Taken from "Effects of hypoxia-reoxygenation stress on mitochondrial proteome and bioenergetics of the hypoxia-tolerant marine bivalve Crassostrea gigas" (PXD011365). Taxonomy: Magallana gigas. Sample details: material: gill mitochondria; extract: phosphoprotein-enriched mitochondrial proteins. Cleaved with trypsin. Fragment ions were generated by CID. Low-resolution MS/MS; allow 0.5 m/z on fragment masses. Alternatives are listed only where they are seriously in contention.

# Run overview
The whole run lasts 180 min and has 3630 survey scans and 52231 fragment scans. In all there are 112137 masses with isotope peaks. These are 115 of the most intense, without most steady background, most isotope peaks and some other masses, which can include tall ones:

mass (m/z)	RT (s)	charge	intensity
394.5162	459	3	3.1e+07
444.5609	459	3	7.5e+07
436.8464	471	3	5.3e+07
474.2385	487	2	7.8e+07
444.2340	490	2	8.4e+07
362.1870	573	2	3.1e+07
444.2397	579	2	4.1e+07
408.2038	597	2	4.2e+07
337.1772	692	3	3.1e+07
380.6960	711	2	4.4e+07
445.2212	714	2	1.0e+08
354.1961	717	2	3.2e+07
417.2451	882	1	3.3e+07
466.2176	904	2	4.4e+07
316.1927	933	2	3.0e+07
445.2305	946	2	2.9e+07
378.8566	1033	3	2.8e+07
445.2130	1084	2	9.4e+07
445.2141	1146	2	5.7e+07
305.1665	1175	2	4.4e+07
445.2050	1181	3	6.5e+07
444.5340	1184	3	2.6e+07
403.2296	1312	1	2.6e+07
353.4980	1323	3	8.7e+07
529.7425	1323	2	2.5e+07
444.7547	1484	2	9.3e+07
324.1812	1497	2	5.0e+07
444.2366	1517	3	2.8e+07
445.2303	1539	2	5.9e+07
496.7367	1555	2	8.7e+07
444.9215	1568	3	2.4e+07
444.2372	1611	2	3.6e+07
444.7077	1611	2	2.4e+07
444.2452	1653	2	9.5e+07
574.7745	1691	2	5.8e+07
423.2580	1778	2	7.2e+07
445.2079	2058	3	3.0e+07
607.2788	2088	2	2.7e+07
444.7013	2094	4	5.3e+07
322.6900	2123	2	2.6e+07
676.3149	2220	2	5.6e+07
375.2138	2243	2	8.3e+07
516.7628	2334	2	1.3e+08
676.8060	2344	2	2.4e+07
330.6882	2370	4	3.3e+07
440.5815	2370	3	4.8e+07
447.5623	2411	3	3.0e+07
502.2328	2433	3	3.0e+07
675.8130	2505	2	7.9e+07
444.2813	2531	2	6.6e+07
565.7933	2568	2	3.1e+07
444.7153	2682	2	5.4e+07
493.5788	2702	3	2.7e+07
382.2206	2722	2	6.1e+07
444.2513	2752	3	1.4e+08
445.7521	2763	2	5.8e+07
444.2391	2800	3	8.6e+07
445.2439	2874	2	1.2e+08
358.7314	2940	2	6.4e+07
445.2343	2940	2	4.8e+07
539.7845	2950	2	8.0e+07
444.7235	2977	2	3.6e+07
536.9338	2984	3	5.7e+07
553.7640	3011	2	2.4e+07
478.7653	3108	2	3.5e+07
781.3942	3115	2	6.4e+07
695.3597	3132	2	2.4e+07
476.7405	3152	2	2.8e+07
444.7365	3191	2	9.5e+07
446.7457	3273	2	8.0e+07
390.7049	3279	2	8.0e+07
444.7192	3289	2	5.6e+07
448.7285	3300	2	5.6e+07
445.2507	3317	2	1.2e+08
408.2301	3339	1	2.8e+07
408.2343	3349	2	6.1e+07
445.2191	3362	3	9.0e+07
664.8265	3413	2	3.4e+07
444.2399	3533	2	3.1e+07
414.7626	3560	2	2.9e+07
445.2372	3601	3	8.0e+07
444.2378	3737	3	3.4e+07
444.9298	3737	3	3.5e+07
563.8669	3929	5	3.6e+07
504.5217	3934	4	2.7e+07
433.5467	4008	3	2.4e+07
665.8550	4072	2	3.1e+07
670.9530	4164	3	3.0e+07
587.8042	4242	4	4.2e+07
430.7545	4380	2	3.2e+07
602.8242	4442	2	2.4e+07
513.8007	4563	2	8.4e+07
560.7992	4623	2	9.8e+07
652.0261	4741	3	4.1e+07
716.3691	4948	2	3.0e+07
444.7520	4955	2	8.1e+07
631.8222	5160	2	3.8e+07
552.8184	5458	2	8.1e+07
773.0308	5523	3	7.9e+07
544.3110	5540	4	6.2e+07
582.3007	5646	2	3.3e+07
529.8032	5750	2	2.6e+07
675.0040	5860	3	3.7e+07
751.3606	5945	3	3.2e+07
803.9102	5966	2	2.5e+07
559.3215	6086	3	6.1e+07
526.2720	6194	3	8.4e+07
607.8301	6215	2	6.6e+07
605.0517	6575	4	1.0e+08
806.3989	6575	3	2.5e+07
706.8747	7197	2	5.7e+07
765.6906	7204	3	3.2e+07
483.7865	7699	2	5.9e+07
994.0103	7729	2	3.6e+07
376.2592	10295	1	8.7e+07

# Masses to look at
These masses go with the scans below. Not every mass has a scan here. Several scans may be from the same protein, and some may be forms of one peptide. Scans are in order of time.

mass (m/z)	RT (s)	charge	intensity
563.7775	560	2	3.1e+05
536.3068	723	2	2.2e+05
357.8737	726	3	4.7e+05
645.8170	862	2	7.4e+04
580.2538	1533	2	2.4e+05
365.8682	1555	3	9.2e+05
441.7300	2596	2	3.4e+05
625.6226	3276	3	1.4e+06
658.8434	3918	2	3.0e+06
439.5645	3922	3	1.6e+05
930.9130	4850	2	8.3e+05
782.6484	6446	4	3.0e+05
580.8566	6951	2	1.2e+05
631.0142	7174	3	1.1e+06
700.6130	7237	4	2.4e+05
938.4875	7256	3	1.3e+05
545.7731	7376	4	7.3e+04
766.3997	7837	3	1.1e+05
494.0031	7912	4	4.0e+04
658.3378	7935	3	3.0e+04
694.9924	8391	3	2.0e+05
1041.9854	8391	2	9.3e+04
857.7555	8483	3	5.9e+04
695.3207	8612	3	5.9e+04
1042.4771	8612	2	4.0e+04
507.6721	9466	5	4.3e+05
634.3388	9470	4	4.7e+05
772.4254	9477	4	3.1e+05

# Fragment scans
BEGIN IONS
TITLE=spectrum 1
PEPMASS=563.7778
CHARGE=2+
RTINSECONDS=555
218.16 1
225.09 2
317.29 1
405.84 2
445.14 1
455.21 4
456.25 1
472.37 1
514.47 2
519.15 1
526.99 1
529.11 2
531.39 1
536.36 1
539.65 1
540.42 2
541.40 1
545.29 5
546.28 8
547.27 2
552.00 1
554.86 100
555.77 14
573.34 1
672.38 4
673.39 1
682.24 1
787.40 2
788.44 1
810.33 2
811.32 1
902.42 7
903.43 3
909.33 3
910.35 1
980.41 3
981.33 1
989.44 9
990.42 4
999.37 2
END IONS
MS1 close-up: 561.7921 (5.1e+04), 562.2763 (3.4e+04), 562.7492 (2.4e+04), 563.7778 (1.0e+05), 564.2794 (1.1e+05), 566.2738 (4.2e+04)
Labelled peaks: 218.16 -> y2; 225.09 -> b2; 455.21 -> b4; 456.25 -> b4 iso1; 554.86 -> prec-H2O(2+); 672.38 -> y6; 673.39 -> y6 iso1; 787.40 -> y7; 788.44 -> y7 iso1; 810.33 -> b7; 811.32 -> b7 iso1; 902.42 -> y8; 903.43 -> y8 iso1; 909.33 -> b8; 910.35 -> b8 iso1; 980.41 -> b9; 981.33 -> b9 iso1; 989.44 -> y9; 990.42 -> y9 iso1
Sequence: HSDDVQQVAK [very high]
Source protein: TROVE domain-containing protein (A0A8W8KW10, Magallana gigas)

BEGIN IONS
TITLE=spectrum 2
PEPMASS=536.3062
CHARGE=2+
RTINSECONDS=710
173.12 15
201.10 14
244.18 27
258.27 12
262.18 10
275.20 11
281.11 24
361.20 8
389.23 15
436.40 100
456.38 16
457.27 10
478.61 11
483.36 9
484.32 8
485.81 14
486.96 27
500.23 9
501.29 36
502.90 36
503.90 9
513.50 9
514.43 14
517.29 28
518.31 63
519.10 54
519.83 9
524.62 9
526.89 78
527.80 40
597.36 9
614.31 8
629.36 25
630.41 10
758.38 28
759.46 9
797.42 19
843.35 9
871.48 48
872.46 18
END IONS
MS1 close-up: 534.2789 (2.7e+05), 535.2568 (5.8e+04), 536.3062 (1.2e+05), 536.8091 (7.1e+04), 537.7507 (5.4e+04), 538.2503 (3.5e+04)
Labelled peaks: 173.12 -> a2; 201.10 -> b2; 275.20 -> y2; 436.40 -> y7(2+); 485.81 -> y8(2+); 501.29 -> y4; 526.89 -> prec-H2O(2+); 629.36 -> y5; 630.41 -> y5 iso1; 758.38 -> y6; 759.46 -> y6 iso1; 797.42 -> b7; 871.48 -> y7; 872.46 -> y7 iso1
Sequence: TVIEKPEQK [very high]
Source protein: LIM domain and actin-binding protein 1 (CGI_10012729, K1QT91, Magallana gigas)

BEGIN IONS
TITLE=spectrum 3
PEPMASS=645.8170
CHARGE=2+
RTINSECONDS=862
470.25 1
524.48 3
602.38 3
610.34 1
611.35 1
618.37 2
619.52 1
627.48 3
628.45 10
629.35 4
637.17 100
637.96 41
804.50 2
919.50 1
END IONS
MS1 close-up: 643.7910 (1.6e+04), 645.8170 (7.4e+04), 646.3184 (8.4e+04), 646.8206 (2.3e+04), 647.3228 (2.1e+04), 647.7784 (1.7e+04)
Labelled peaks: 470.25 -> b4-NH3; 524.48 -> y9(2+); 618.37 -> y5; 637.17 -> prec-H2O(2+)
Sequence: QDKDSVSVQER [high]
Source protein: Threonine synthase-like 1 (CGI_10009616, K1PRV2, Magallana gigas)

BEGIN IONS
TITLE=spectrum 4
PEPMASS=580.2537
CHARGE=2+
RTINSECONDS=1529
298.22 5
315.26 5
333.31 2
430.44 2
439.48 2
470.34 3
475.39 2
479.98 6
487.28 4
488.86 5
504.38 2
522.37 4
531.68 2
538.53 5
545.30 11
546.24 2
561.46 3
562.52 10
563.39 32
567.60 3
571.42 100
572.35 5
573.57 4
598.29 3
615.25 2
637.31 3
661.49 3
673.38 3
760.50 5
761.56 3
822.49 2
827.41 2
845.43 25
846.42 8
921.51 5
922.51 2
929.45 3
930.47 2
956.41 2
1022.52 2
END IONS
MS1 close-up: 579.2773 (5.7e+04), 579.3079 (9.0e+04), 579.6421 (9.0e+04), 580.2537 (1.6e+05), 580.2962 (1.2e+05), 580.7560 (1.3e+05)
Labelled peaks: 298.22 -> b2-NH3; 333.31 -> y3; 470.34 -> b4-NH3; 487.28 -> b4; 545.30 -> y5; 546.24 -> y5 iso1; 571.42 -> prec-H2O(2+); 598.29 -> b5-NH3; 615.25 -> b5; 673.38 -> y6; 845.43 -> y8; 846.42 -> y8 iso1; 956.41 -> y9-NH3
Sequence: WQGDQPN(+0.98)GEK [moderate]
Source protein: LIM domain and actin-binding protein 1 (CGI_10012729, K1QT91, Magallana gigas), if the peptide is right

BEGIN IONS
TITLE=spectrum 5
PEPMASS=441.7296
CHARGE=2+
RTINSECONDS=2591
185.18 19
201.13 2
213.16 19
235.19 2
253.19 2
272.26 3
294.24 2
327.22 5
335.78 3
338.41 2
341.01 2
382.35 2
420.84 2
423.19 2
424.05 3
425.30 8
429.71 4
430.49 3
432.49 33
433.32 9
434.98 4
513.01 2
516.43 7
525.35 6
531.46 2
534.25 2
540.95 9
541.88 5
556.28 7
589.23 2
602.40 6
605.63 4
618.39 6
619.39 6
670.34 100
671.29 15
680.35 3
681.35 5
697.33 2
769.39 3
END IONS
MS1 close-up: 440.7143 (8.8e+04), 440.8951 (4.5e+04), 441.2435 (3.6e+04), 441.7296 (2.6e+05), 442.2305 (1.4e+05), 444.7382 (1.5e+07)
Labelled peaks: 185.18 -> a2; 213.16 -> b2; 327.22 -> b3; 335.78 -> y5(2+); 425.30 -> y3; 432.49 -> prec-H2O(2+); 556.28 -> y4; 670.34 -> y5; 671.29 -> y5 iso1; 680.35 -> a6; 769.39 -> y6
Sequence: LVNMSYR [very high]
Source protein: Threonine synthase-like 1 (CGI_10009616, K1PRV2, Magallana gigas)

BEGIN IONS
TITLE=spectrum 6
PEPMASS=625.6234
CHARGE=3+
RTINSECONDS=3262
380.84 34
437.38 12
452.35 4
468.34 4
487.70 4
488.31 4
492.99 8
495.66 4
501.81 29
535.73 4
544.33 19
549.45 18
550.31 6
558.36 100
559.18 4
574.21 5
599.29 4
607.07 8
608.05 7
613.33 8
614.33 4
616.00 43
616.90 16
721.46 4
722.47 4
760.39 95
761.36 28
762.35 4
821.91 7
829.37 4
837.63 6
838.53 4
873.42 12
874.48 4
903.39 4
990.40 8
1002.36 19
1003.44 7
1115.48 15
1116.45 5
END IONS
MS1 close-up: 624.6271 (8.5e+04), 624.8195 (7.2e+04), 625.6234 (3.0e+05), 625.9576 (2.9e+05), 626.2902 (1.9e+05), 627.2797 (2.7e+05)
Labelled peaks: 380.84 -> y7(2+); 437.38 -> y8(2+); 452.35 -> b7(2+); 501.81 -> b8(2+); 549.45 -> b9-H2O(2+); 558.36 -> b9(2+); 760.39 -> y7; 761.36 -> y7 iso1; 829.37 -> b14(2+); 873.42 -> y8; 874.48 -> y8 iso1; 903.39 -> b7; 1002.36 -> b8; 1003.44 -> b8 iso1; 1115.48 -> b9; 1116.45 -> b9 iso1
Sequence: SYEHEQEVLPEQGMAK [high]
Source protein: LIM domain and actin-binding protein 1 (CGI_10012729, K1QT91, Magallana gigas)

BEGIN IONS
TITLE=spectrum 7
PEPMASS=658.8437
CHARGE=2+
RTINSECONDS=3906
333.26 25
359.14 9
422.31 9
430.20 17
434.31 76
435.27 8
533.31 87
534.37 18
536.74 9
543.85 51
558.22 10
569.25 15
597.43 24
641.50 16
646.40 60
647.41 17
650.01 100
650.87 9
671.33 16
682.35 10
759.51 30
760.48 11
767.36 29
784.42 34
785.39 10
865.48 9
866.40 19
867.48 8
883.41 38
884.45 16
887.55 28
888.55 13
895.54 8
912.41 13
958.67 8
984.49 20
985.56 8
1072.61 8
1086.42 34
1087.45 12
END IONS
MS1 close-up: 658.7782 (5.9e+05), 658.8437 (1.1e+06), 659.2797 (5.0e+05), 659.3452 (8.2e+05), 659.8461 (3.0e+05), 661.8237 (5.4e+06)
Labelled peaks: 333.26 -> y3; 359.14 -> b3; 430.20 -> b4; 434.31 -> y4; 435.27 -> y4 iso1; 533.31 -> y5; 534.37 -> y5 iso1; 536.74 -> y10(2+); 558.22 -> b5; 646.40 -> y6; 647.41 -> y6 iso1; 650.01 -> prec-H2O(2+); 671.33 -> b6; 759.51 -> y7; 760.48 -> y7 iso1; 767.36 -> b7-NH3; 784.42 -> b7; 785.39 -> b7 iso1; 865.48 -> b8-H2O; 866.40 -> b8-NH3; 867.48 -> b8-NH3 iso1; 883.41 -> b8; 884.45 -> b8 iso1; 887.55 -> y8; 888.55 -> y8 iso1; 958.67 -> y9; 984.49 -> b9; 985.56 -> b9 iso1; 1072.61 -> y10
Sequence: DENAQLIVTGTR [very high]
Source protein: UspA domain-containing protein (A0A8W8MWU0, Magallana gigas)

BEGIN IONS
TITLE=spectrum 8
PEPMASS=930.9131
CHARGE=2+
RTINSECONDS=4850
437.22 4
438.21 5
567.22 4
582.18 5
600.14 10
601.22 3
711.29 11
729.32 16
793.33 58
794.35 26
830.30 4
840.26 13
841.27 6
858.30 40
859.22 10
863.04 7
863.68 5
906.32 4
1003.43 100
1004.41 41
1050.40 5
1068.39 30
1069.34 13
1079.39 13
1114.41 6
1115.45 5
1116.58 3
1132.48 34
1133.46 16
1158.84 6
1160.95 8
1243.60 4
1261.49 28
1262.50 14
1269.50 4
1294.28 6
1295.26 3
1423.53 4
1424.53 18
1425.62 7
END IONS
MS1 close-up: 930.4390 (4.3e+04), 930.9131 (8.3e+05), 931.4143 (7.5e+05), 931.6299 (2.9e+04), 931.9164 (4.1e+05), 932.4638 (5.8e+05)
Labelled peaks: 437.22 -> b4; 438.21 -> y4; 567.22 -> y5; 582.18 -> b5-H2O; 600.14 -> b5; 601.22 -> b5 iso1; 711.29 -> b6-H2O; 729.32 -> b6; 793.33 -> y7; 794.35 -> y7 iso1; 830.30 -> a7; 840.26 -> b7-H2O; 841.27 -> b7-H2O iso1; 858.30 -> b7; 859.22 -> b7 iso1; 906.32 -> y8; 1003.43 -> y9; 1004.41 -> y9 iso1; 1050.40 -> b9-H2O; 1068.39 -> b9; 1069.34 -> b9 iso1; 1114.41 -> y10-H2O; 1132.48 -> y10; 1133.46 -> y10 iso1; 1243.60 -> y11-H2O; 1261.49 -> y11; 1262.50 -> y11 iso1; 1423.53 -> b12; 1424.53 -> y12; 1425.62 -> y12 iso1
Sequence: SGEYYEEPLPEEGYAK [very high]
Source protein: LIM domain and actin-binding protein 1 (CGI_10012729, K1QT91, Magallana gigas)

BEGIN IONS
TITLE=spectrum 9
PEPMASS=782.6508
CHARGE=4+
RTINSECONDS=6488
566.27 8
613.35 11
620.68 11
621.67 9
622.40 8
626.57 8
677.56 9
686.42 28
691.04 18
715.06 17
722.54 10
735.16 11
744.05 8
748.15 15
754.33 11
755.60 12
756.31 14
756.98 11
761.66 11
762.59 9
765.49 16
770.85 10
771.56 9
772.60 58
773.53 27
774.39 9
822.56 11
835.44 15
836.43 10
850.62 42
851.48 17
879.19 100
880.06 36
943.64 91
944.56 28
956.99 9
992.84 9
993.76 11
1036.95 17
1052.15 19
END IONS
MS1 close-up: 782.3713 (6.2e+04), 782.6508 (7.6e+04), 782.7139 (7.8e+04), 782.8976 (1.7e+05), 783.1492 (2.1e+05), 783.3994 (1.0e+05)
Labelled peaks: 626.57 -> y11(2+); 686.42 -> b12(2+); 691.04 -> y12(2+); 715.06 -> b13(2+); 772.60 -> y13(2+); 850.62 -> y15(2+); 879.19 -> y16(2+); 943.64 -> y17(2+)
Sequence: KPTVQEEIMSVEGGVYENEPVREPGVVR [high]
Source protein: LIM domain and actin-binding protein 1 (CGI_10012729, K1QT91, Magallana gigas)

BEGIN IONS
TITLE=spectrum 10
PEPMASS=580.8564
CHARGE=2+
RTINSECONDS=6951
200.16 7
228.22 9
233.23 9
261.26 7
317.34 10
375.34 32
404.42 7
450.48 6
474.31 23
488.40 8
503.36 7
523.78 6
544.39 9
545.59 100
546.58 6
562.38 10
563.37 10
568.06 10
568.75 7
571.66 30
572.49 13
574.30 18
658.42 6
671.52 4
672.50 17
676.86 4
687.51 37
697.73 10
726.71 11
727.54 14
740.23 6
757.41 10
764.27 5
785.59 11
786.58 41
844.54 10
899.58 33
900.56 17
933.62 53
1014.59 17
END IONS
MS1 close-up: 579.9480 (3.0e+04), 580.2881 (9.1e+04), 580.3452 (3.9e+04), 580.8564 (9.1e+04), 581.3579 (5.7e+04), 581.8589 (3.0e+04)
Labelled peaks: 200.16 -> a2; 228.22 -> b2; 317.34 -> y3; 375.34 -> b3; 404.42 -> y4; 474.31 -> b4; 503.36 -> y5; 523.78 -> y10(2+); 574.30 -> y6; 658.42 -> b6; 687.51 -> y7; 757.41 -> b7; 786.58 -> y8; 844.54 -> b8; 933.62 -> y9; 1014.59 -> b10
Sequence: NLFVIAVSGIK [very high]
Source protein: Large ribosomal subunit protein uL14 (CGI_10024065, K1QFN1, Magallana gigas)

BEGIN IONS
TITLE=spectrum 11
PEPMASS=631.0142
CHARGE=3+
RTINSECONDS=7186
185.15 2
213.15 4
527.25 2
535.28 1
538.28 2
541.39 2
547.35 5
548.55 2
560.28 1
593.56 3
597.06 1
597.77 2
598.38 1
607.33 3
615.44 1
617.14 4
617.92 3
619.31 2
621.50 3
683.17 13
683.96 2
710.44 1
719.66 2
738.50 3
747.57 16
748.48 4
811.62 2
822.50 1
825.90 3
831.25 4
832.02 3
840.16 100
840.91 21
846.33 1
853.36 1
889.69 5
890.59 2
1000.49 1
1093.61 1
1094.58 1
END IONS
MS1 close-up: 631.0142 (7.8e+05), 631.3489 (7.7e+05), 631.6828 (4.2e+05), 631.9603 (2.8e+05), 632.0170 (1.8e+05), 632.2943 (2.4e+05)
Labelled peaks: 213.15 -> b2; 527.25 -> b5; 547.35 -> y9(2+); 593.56 -> y16(3+); 683.17 -> y12(2+); 738.50 -> y13-H2O(2+); 747.57 -> y13(2+); 840.16 -> y15(2+); 889.69 -> y16(2+); 1093.61 -> y9
Sequence: IVGQEIGTPLTDILEHR [high]
Source protein: Threonine synthase-like 1 (CGI_10009616, K1PRV2, Magallana gigas)

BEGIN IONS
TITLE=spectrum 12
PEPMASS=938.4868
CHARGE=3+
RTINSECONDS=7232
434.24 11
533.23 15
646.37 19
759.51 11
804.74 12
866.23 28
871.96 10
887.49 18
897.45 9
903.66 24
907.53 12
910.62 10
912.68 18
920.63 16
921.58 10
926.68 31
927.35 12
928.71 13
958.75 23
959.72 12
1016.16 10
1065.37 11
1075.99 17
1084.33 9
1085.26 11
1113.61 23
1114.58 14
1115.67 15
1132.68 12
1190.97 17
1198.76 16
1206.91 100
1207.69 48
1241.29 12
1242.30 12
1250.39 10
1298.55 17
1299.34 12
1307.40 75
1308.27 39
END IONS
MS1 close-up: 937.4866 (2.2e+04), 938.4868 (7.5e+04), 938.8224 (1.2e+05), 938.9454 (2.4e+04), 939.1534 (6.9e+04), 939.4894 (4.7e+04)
Against scan 7, this peptide measures about 1496.77 Da heavier. The peaks in common include that scan's y4, y5, y6, y7 and y8.
Labelled peaks: 434.24 -> y4; 533.23 -> y5; 646.37 -> y6; 759.51 -> y7; 804.74 -> y22(3+); 887.49 -> y8; 897.45 -> b10; 928.71 -> b18(2+); 1065.37 -> y19(2+); 1075.99 -> b21-NH3(2+) or b21-H2O(2+); 1190.97 -> b23(2+); 1206.91 -> y22(2+); 1241.29 -> b24(2+) or y23-H2O(2+); 1250.39 -> y23(2+); 1307.40 -> y25(2+)
Sequence: SIGGSPGEVIC(+71.04)QVAKDENAQLIVTGTR [moderate]
Source protein: UspA domain-containing protein (A0A8W8MWU0, Magallana gigas), if the peptide is right

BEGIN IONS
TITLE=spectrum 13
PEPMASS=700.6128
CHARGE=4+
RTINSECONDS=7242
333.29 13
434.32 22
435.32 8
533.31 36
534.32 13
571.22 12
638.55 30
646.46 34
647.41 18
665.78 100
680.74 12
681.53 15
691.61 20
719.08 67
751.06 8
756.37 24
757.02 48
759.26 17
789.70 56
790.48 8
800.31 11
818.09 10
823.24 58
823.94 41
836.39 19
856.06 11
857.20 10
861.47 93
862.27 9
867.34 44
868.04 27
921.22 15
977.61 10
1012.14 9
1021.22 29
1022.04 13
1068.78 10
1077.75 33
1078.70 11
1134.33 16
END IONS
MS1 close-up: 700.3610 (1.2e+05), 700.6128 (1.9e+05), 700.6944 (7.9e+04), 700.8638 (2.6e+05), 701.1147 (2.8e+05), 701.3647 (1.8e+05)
Compared with scan 7, the neutral mass is about 1482.75 Da heavier. The peaks in common include that scan's y3, y4, y5, y6 and y7.
Labelled peaks: 333.29 -> y3; 434.32 -> y4; 435.32 -> y4 iso1; 533.31 -> y5; 534.32 -> y5 iso1; 646.46 -> y6; 647.41 -> y6 iso1; 756.37 -> a9; 759.26 -> y7; 800.31 -> b16(2+) or y22(3+); 867.34 -> y25(3+); 1012.14 -> b20-H2O(2+); 1021.22 -> b20(2+); 1068.78 -> b21-H2O(2+); 1077.75 -> b21(2+); 1134.33 -> b22(2+)
Sequence: SIGGSPGEVIC(+57.02)QVAKDENAQLIVTGTR [high]
Source protein: UspA domain-containing protein (A0A8W8MWU0, Magallana gigas)

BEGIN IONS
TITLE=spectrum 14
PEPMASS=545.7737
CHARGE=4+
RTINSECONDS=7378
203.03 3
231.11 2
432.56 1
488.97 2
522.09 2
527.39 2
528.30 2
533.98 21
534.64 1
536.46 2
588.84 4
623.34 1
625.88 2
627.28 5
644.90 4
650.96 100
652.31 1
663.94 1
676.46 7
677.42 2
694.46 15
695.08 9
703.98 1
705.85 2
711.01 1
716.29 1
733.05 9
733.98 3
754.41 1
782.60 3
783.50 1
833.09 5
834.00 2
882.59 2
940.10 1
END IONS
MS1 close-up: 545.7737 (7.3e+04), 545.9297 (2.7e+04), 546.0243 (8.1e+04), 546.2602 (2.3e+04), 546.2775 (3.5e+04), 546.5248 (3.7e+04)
Labelled peaks: 203.03 -> a2; 231.11 -> b2; 627.28 -> y15(3+); 650.96 -> y16(3+); 676.46 -> y10(2+); 694.46 -> y17(3+); 733.05 -> y11(2+); 782.60 -> y12(2+); 833.09 -> y13(2+)
Sequence: VMADVTVLTDMWKEEEKR [very high]
Source protein: UspA domain-containing protein (A0A8W8MWU0, Magallana gigas)

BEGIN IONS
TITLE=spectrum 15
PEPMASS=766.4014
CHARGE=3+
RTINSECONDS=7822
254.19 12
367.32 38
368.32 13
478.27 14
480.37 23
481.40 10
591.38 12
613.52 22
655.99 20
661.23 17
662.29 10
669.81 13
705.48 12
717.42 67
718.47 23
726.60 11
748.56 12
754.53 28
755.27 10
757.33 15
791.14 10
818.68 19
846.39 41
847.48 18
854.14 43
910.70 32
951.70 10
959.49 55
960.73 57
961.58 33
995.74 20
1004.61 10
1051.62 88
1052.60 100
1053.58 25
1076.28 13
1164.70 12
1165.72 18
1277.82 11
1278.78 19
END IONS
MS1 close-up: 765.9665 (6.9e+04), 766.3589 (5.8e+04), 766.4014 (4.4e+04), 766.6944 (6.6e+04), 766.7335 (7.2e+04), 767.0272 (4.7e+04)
Labelled peaks: 480.37 -> y8(2+); 613.52 -> b11(2+); 669.81 -> b12(2+); 717.42 -> y6; 718.47 -> y6 iso1; 726.60 -> b13(2+); 791.14 -> b14(2+); 846.39 -> y7; 847.48 -> y7 iso1; 959.49 -> y8; 1076.28 -> b19(2+)
Sequence: LNKPSIDIDNDILEPMWGVK [high]
Source protein: Threonine synthase-like 1 (CGI_10009616, K1PRV2, Magallana gigas)

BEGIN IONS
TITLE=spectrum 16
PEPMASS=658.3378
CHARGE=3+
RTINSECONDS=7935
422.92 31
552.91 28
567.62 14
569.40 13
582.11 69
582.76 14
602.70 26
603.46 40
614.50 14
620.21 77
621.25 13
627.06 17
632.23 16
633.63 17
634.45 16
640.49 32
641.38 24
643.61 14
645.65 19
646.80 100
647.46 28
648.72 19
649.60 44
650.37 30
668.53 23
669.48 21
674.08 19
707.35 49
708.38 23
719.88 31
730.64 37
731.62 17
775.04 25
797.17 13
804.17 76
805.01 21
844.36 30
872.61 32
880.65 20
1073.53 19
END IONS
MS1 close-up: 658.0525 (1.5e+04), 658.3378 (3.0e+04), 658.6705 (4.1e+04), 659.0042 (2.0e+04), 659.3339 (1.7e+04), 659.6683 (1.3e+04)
Labelled peaks: 422.92 -> y8(2+); 552.91 -> y10(2+); 582.11 -> y15(3+); 620.21 -> y16(3+); 627.06 -> b5; 632.23 -> y6-H2O; 674.08 -> y12(2+); 707.35 -> y7; 708.38 -> y7 iso1; 730.64 -> y13(2+); 797.17 -> b14(2+); 804.17 -> y14(2+); 844.36 -> y8; 872.61 -> y15(2+)
Sequence: DNHFLLELFHGPTASFK [very high]
Source protein: Threonine synthase-like 1 (CGI_10009616, K1PRV2, Magallana gigas)

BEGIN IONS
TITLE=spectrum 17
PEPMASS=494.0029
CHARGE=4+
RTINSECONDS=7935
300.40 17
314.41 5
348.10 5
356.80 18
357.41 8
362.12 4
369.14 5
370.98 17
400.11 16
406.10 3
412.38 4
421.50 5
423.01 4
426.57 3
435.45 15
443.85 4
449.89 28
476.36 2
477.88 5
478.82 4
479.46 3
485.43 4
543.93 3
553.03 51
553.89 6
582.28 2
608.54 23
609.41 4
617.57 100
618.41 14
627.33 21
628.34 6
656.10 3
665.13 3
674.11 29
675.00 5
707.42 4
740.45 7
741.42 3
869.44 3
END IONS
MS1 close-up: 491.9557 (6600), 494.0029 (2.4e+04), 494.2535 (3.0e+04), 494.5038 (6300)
The same neutral mass as scan 16, in a different charge state and at about the same time. Shared peaks include that scan's b5, y7, y10(2+) and y12(2+).
Labelled peaks: 370.98 -> b6(2+); 435.45 -> b7(2+); 449.89 -> y12(3+); 553.03 -> y10(2+); 608.54 -> y11-H2O(2+); 617.57 -> y11(2+); 627.33 -> b5; 628.34 -> b5 iso1; 674.11 -> y12(2+); 707.42 -> y7; 740.45 -> b6; 741.42 -> b6 iso1; 869.44 -> b7
Sequence: DNHFLLELFHGPTASFK [very high]
Source protein: Threonine synthase-like 1 (CGI_10009616, K1PRV2, Magallana gigas)

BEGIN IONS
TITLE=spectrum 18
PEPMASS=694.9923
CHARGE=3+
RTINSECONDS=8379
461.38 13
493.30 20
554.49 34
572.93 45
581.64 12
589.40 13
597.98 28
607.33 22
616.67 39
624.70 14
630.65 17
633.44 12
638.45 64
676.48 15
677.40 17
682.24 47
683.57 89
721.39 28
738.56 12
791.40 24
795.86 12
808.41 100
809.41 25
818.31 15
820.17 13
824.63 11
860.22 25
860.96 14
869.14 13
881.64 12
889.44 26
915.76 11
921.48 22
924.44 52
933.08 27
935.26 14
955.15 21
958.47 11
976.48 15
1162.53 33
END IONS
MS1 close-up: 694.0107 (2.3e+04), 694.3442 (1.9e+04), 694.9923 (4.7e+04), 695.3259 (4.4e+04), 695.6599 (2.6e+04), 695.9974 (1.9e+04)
Labelled peaks: 461.38 -> y8(2+); 493.30 -> y4; 554.49 -> y9(2+); 572.93 -> b10-H2O(2+); 597.98 -> y10(2+); 607.33 -> y5; 633.44 -> y11(2+); 638.45 -> b11(2+); 682.24 -> b12(2+); 721.39 -> y6; 791.40 -> y7-NH3; 795.86 -> b14(2+); 808.41 -> y7; 809.41 -> y7 iso1; 818.31 -> b7; 824.63 -> b15(2+); 869.14 -> y15(2+); 881.64 -> b16(2+); 889.44 -> b8; 921.48 -> y8; 933.08 -> y16(2+); 955.15 -> b17(2+); 958.47 -> b9-H2O; 976.48 -> b9; 1162.53 -> b10
Sequence: AFQDQDLASWLSNNGNFR [very high]
Source protein: Threonine synthase-like 1 (CGI_10009616, K1PRV2, Magallana gigas)

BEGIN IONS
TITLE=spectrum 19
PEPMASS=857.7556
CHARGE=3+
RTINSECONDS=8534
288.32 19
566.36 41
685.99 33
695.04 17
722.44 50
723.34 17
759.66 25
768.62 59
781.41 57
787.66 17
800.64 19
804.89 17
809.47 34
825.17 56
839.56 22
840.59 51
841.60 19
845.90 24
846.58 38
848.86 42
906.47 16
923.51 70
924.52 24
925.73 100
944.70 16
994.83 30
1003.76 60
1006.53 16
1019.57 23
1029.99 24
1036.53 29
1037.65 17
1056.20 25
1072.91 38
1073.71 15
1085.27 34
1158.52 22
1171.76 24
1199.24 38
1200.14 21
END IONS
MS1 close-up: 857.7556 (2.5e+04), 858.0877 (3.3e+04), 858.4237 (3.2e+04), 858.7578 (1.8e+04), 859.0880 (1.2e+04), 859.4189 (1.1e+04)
Labelled peaks: 288.32 -> y2; 566.36 -> y4; 685.99 -> b13-H2O(2+); 695.04 -> b13(2+); 722.44 -> y6; 723.34 -> y6 iso1; 759.66 -> b14-H2O(2+); 768.62 -> b14(2+); 809.47 -> y7; 825.17 -> b15(2+); 906.47 -> y8-NH3; 923.51 -> y8; 924.52 -> y8 iso1; 925.73 -> b17(2+); 1003.76 -> b19(2+); 1019.57 -> y9-NH3; 1036.53 -> y9; 1037.65 -> y9 iso1; 1085.27 -> b20(2+); 1158.52 -> b11; 1199.24 -> b22(2+)
Sequence: LVC(+57.02)ASNANNTLTEFINSGVYDIR [high]
Source protein: Threonine synthase-like 1 (CGI_10009616, K1PRV2, Magallana gigas)

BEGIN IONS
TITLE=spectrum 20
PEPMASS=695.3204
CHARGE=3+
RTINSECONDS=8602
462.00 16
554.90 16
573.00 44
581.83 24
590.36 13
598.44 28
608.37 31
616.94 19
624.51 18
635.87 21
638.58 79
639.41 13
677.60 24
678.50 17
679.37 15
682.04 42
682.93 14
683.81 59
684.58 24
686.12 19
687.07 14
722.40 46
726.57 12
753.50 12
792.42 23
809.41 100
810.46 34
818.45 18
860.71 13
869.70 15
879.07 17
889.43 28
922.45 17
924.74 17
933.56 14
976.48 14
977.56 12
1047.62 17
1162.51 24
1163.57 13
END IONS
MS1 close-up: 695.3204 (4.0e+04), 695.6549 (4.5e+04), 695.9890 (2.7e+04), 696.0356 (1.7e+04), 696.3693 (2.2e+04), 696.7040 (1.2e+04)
Against scan 18, this peptide measures about 0.98 Da heavier. Recurring here: scan 18's b8, b9, b10, b11(2+), b12(2+), y9(2+), y10(2+) and y16(2+).
Labelled peaks: 462.00 -> y8(2+); 554.90 -> y9(2+); 573.00 -> b10-H2O(2+); 581.83 -> b10(2+); 590.36 -> b5 or y5-H2O; 598.44 -> y10(2+); 608.37 -> y5; 638.58 -> b11(2+); 682.04 -> b12(2+); 722.40 -> y6; 792.42 -> y7-NH3; 809.41 -> y7; 810.46 -> y7 iso1; 818.45 -> b7; 869.70 -> y15(2+); 889.43 -> b8; 922.45 -> y8; 933.56 -> y16(2+); 976.48 -> b9; 1162.51 -> b10; 1163.57 -> b10 iso1
Sequence: AFQDQDLASWLSNN(+0.98)GNFR [moderate] / AFQDQDLASWLSNNGN(+0.98)FR [very low]
The peaks do not settle the modification site.
Source protein: Threonine synthase-like 1 (CGI_10009616, K1PRV2, Magallana gigas)

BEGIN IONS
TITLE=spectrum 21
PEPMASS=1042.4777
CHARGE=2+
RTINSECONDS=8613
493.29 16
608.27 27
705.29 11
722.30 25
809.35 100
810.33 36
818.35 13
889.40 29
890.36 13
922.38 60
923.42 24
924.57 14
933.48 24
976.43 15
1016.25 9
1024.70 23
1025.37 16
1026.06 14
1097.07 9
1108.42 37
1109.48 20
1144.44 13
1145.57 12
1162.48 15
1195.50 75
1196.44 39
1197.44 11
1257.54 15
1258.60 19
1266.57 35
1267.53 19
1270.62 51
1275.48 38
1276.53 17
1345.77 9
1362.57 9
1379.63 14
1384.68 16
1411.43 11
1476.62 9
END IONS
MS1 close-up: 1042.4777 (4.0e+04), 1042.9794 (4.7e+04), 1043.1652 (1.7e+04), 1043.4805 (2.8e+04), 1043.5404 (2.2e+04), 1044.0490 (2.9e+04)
Compared with scan 18, the neutral mass is about 0.99 Da heavier. Recurring here: scan 18's b7, b8, b9, b10, y4 and y16(2+).
Labelled peaks: 493.29 -> y4; 608.27 -> y5; 705.29 -> b6; 722.30 -> y6; 809.35 -> y7; 810.33 -> y7 iso1; 818.35 -> b7; 889.40 -> b8; 890.36 -> b8 iso1; 922.38 -> y8; 923.42 -> y8 iso1; 933.48 -> y16(2+); 976.43 -> b9; 1108.42 -> y9; 1109.48 -> y9 iso1; 1144.44 -> b10-H2O; 1162.48 -> b10; 1195.50 -> y10; 1196.44 -> y10 iso1; 1257.54 -> b11-H2O; 1258.60 -> b11-NH3; 1266.57 -> y11; 1267.53 -> y11 iso1; 1275.48 -> b11; 1276.53 -> b11 iso1; 1362.57 -> b12; 1379.63 -> y12; 1476.62 -> b13
Sequence: AFQDQDLASWLSNN(+0.98)GNFR [high]
Source protein: Threonine synthase-like 1 (CGI_10009616, K1PRV2, Magallana gigas)

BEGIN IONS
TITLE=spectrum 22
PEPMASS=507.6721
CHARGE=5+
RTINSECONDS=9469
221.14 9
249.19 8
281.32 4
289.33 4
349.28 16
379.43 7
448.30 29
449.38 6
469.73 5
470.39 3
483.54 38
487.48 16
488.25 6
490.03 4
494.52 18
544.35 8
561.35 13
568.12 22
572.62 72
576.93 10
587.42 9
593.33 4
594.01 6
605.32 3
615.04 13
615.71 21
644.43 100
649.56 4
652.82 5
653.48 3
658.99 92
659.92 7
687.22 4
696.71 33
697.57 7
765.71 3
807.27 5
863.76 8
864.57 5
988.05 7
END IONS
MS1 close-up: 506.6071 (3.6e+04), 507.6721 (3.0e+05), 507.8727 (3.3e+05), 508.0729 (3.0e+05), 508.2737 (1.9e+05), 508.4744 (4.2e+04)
Labelled peaks: 221.14 -> a2; 249.19 -> b2; 281.32 -> y4(2+); 349.28 -> y2; 379.43 -> y6(2+); 448.30 -> y3; 449.38 -> y3 iso1; 544.35 -> y4-NH3; 561.35 -> y4; 576.93 -> y14(3+); 587.42 -> b6-H2O; 605.32 -> b6; 615.04 -> y15(3+); 644.43 -> y16(3+); 696.71 -> b19(3+)
Sequence: TFLGSVSDYILHHAHVPVLVC(+57.02)R(+14.02) [low]
Source protein: UspA domain-containing protein (A0A8W8MWU0, Magallana gigas), if the peptide is right

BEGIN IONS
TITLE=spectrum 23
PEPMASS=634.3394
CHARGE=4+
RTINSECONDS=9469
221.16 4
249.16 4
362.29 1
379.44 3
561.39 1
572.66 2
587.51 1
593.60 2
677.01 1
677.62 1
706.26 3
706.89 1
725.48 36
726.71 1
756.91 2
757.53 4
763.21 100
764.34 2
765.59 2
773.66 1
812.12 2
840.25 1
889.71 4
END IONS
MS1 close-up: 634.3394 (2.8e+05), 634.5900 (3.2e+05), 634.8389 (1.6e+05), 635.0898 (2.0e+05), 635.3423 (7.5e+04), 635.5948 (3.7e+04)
Labelled peaks: 221.16 -> a2; 249.16 -> b2; 379.44 -> y6(2+); 706.26 -> y18(3+); 725.48 -> y19(3+); 757.53 -> y6; 763.21 -> y20(3+); 889.71 -> b16(2+)
Sequence: TFLGSVSDYILHHAHVPVLVC(+57.02)R(+14.02) [very low]
Source protein: UspA domain-containing protein (A0A8W8MWU0, Magallana gigas), if the peptide is right

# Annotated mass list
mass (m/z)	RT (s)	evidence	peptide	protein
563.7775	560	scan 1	HSDDVQQVAK	TROVE domain-containing protein (A0A8W8KW10)
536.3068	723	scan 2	TVIEKPEQK	LIM domain and actin-binding protein 1 (K1QT91)
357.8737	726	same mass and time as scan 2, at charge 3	TVIEKPEQK	LIM domain and actin-binding protein 1 (K1QT91)
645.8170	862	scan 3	QDKDSVSVQER	Threonine synthase-like 1 (K1PRV2)
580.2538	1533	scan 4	WQGDQPN(+0.98)GEK (uncertain)	LIM domain and actin-binding protein 1 (K1QT91), if the peptide is right
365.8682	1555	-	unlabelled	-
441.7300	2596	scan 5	LVNMSYR	Threonine synthase-like 1 (K1PRV2)
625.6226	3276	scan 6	SYEHEQEVLPEQGMAK	LIM domain and actin-binding protein 1 (K1QT91)
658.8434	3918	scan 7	DENAQLIVTGTR	UspA domain-containing protein (A0A8W8MWU0)
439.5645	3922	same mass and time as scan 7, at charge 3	DENAQLIVTGTR	UspA domain-containing protein (A0A8W8MWU0)
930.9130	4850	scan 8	SGEYYEEPLPEEGYAK	LIM domain and actin-binding protein 1 (K1QT91)
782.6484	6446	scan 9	KPTVQEEIMSVEGGVYENEPVREPGVVR	LIM domain and actin-binding protein 1 (K1QT91)
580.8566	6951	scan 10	NLFVIAVSGIK	Large ribosomal subunit protein uL14 (K1QFN1)
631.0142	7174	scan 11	IVGQEIGTPLTDILEHR	Threonine synthase-like 1 (K1PRV2)
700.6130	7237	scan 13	SIGGSPGEVIC(+57.02)QVAKDENAQLIVTGTR	UspA domain-containing protein (A0A8W8MWU0)
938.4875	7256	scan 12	SIGGSPGEVIC(+71.04)QVAKDENAQLIVTGTR (uncertain)	UspA domain-containing protein (A0A8W8MWU0), if the peptide is right
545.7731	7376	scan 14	VMADVTVLTDMWKEEEKR	UspA domain-containing protein (A0A8W8MWU0)
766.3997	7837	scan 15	LNKPSIDIDNDILEPMWGVK	Threonine synthase-like 1 (K1PRV2)
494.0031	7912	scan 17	DNHFLLELFHGPTASFK	Threonine synthase-like 1 (K1PRV2)
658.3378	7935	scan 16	DNHFLLELFHGPTASFK	Threonine synthase-like 1 (K1PRV2)
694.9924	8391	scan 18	AFQDQDLASWLSNNGNFR	Threonine synthase-like 1 (K1PRV2)
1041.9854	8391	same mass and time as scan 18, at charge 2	AFQDQDLASWLSNNGNFR	Threonine synthase-like 1 (K1PRV2)
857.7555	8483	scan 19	LVC(+57.02)ASNANNTLTEFINSGVYDIR	Threonine synthase-like 1 (K1PRV2)
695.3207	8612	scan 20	AFQDQDLASWLSNN(+0.98)GNFR (site uncertain)	Threonine synthase-like 1 (K1PRV2)
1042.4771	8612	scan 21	AFQDQDLASWLSNN(+0.98)GNFR	Threonine synthase-like 1 (K1PRV2)
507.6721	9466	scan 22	TFLGSVSDYILHHAHVPVLVC(+57.02)R(+14.02) (only a guess)	UspA domain-containing protein (A0A8W8MWU0), if the peptide is right
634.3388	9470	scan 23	TFLGSVSDYILHHAHVPVLVC(+57.02)R(+14.02) (only a guess)	UspA domain-containing protein (A0A8W8MWU0), if the peptide is right
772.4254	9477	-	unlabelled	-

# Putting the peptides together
- Scans 2, 6, 8 and 9: 4 peptides of LIM domain and actin-binding protein 1 (CGI_10012729, K1QT91, Magallana gigas). These scans cover residues 618-645, 703-711, 813-828 and 895-910 of its 1387 residues. Scan 4 may belong here too.
- Scans 3, 5, 11, 15, 16, 17, 18, 19, 20 and 21: 7 peptides of Threonine synthase-like 1 (CGI_10009616, K1PRV2, Magallana gigas). These scans cover residues 234-253, 328-344, 389-399, 434-440, 487-503, 603-620 and 686-708 of its 898 residues.
- Scans 7, 13 and 14: 3 peptides of UspA domain-containing protein (A0A8W8MWU0, Magallana gigas). These scans cover residues 234-251 and 274-300 of its 336 residues. Scans 12, 22 and 23 may belong here too.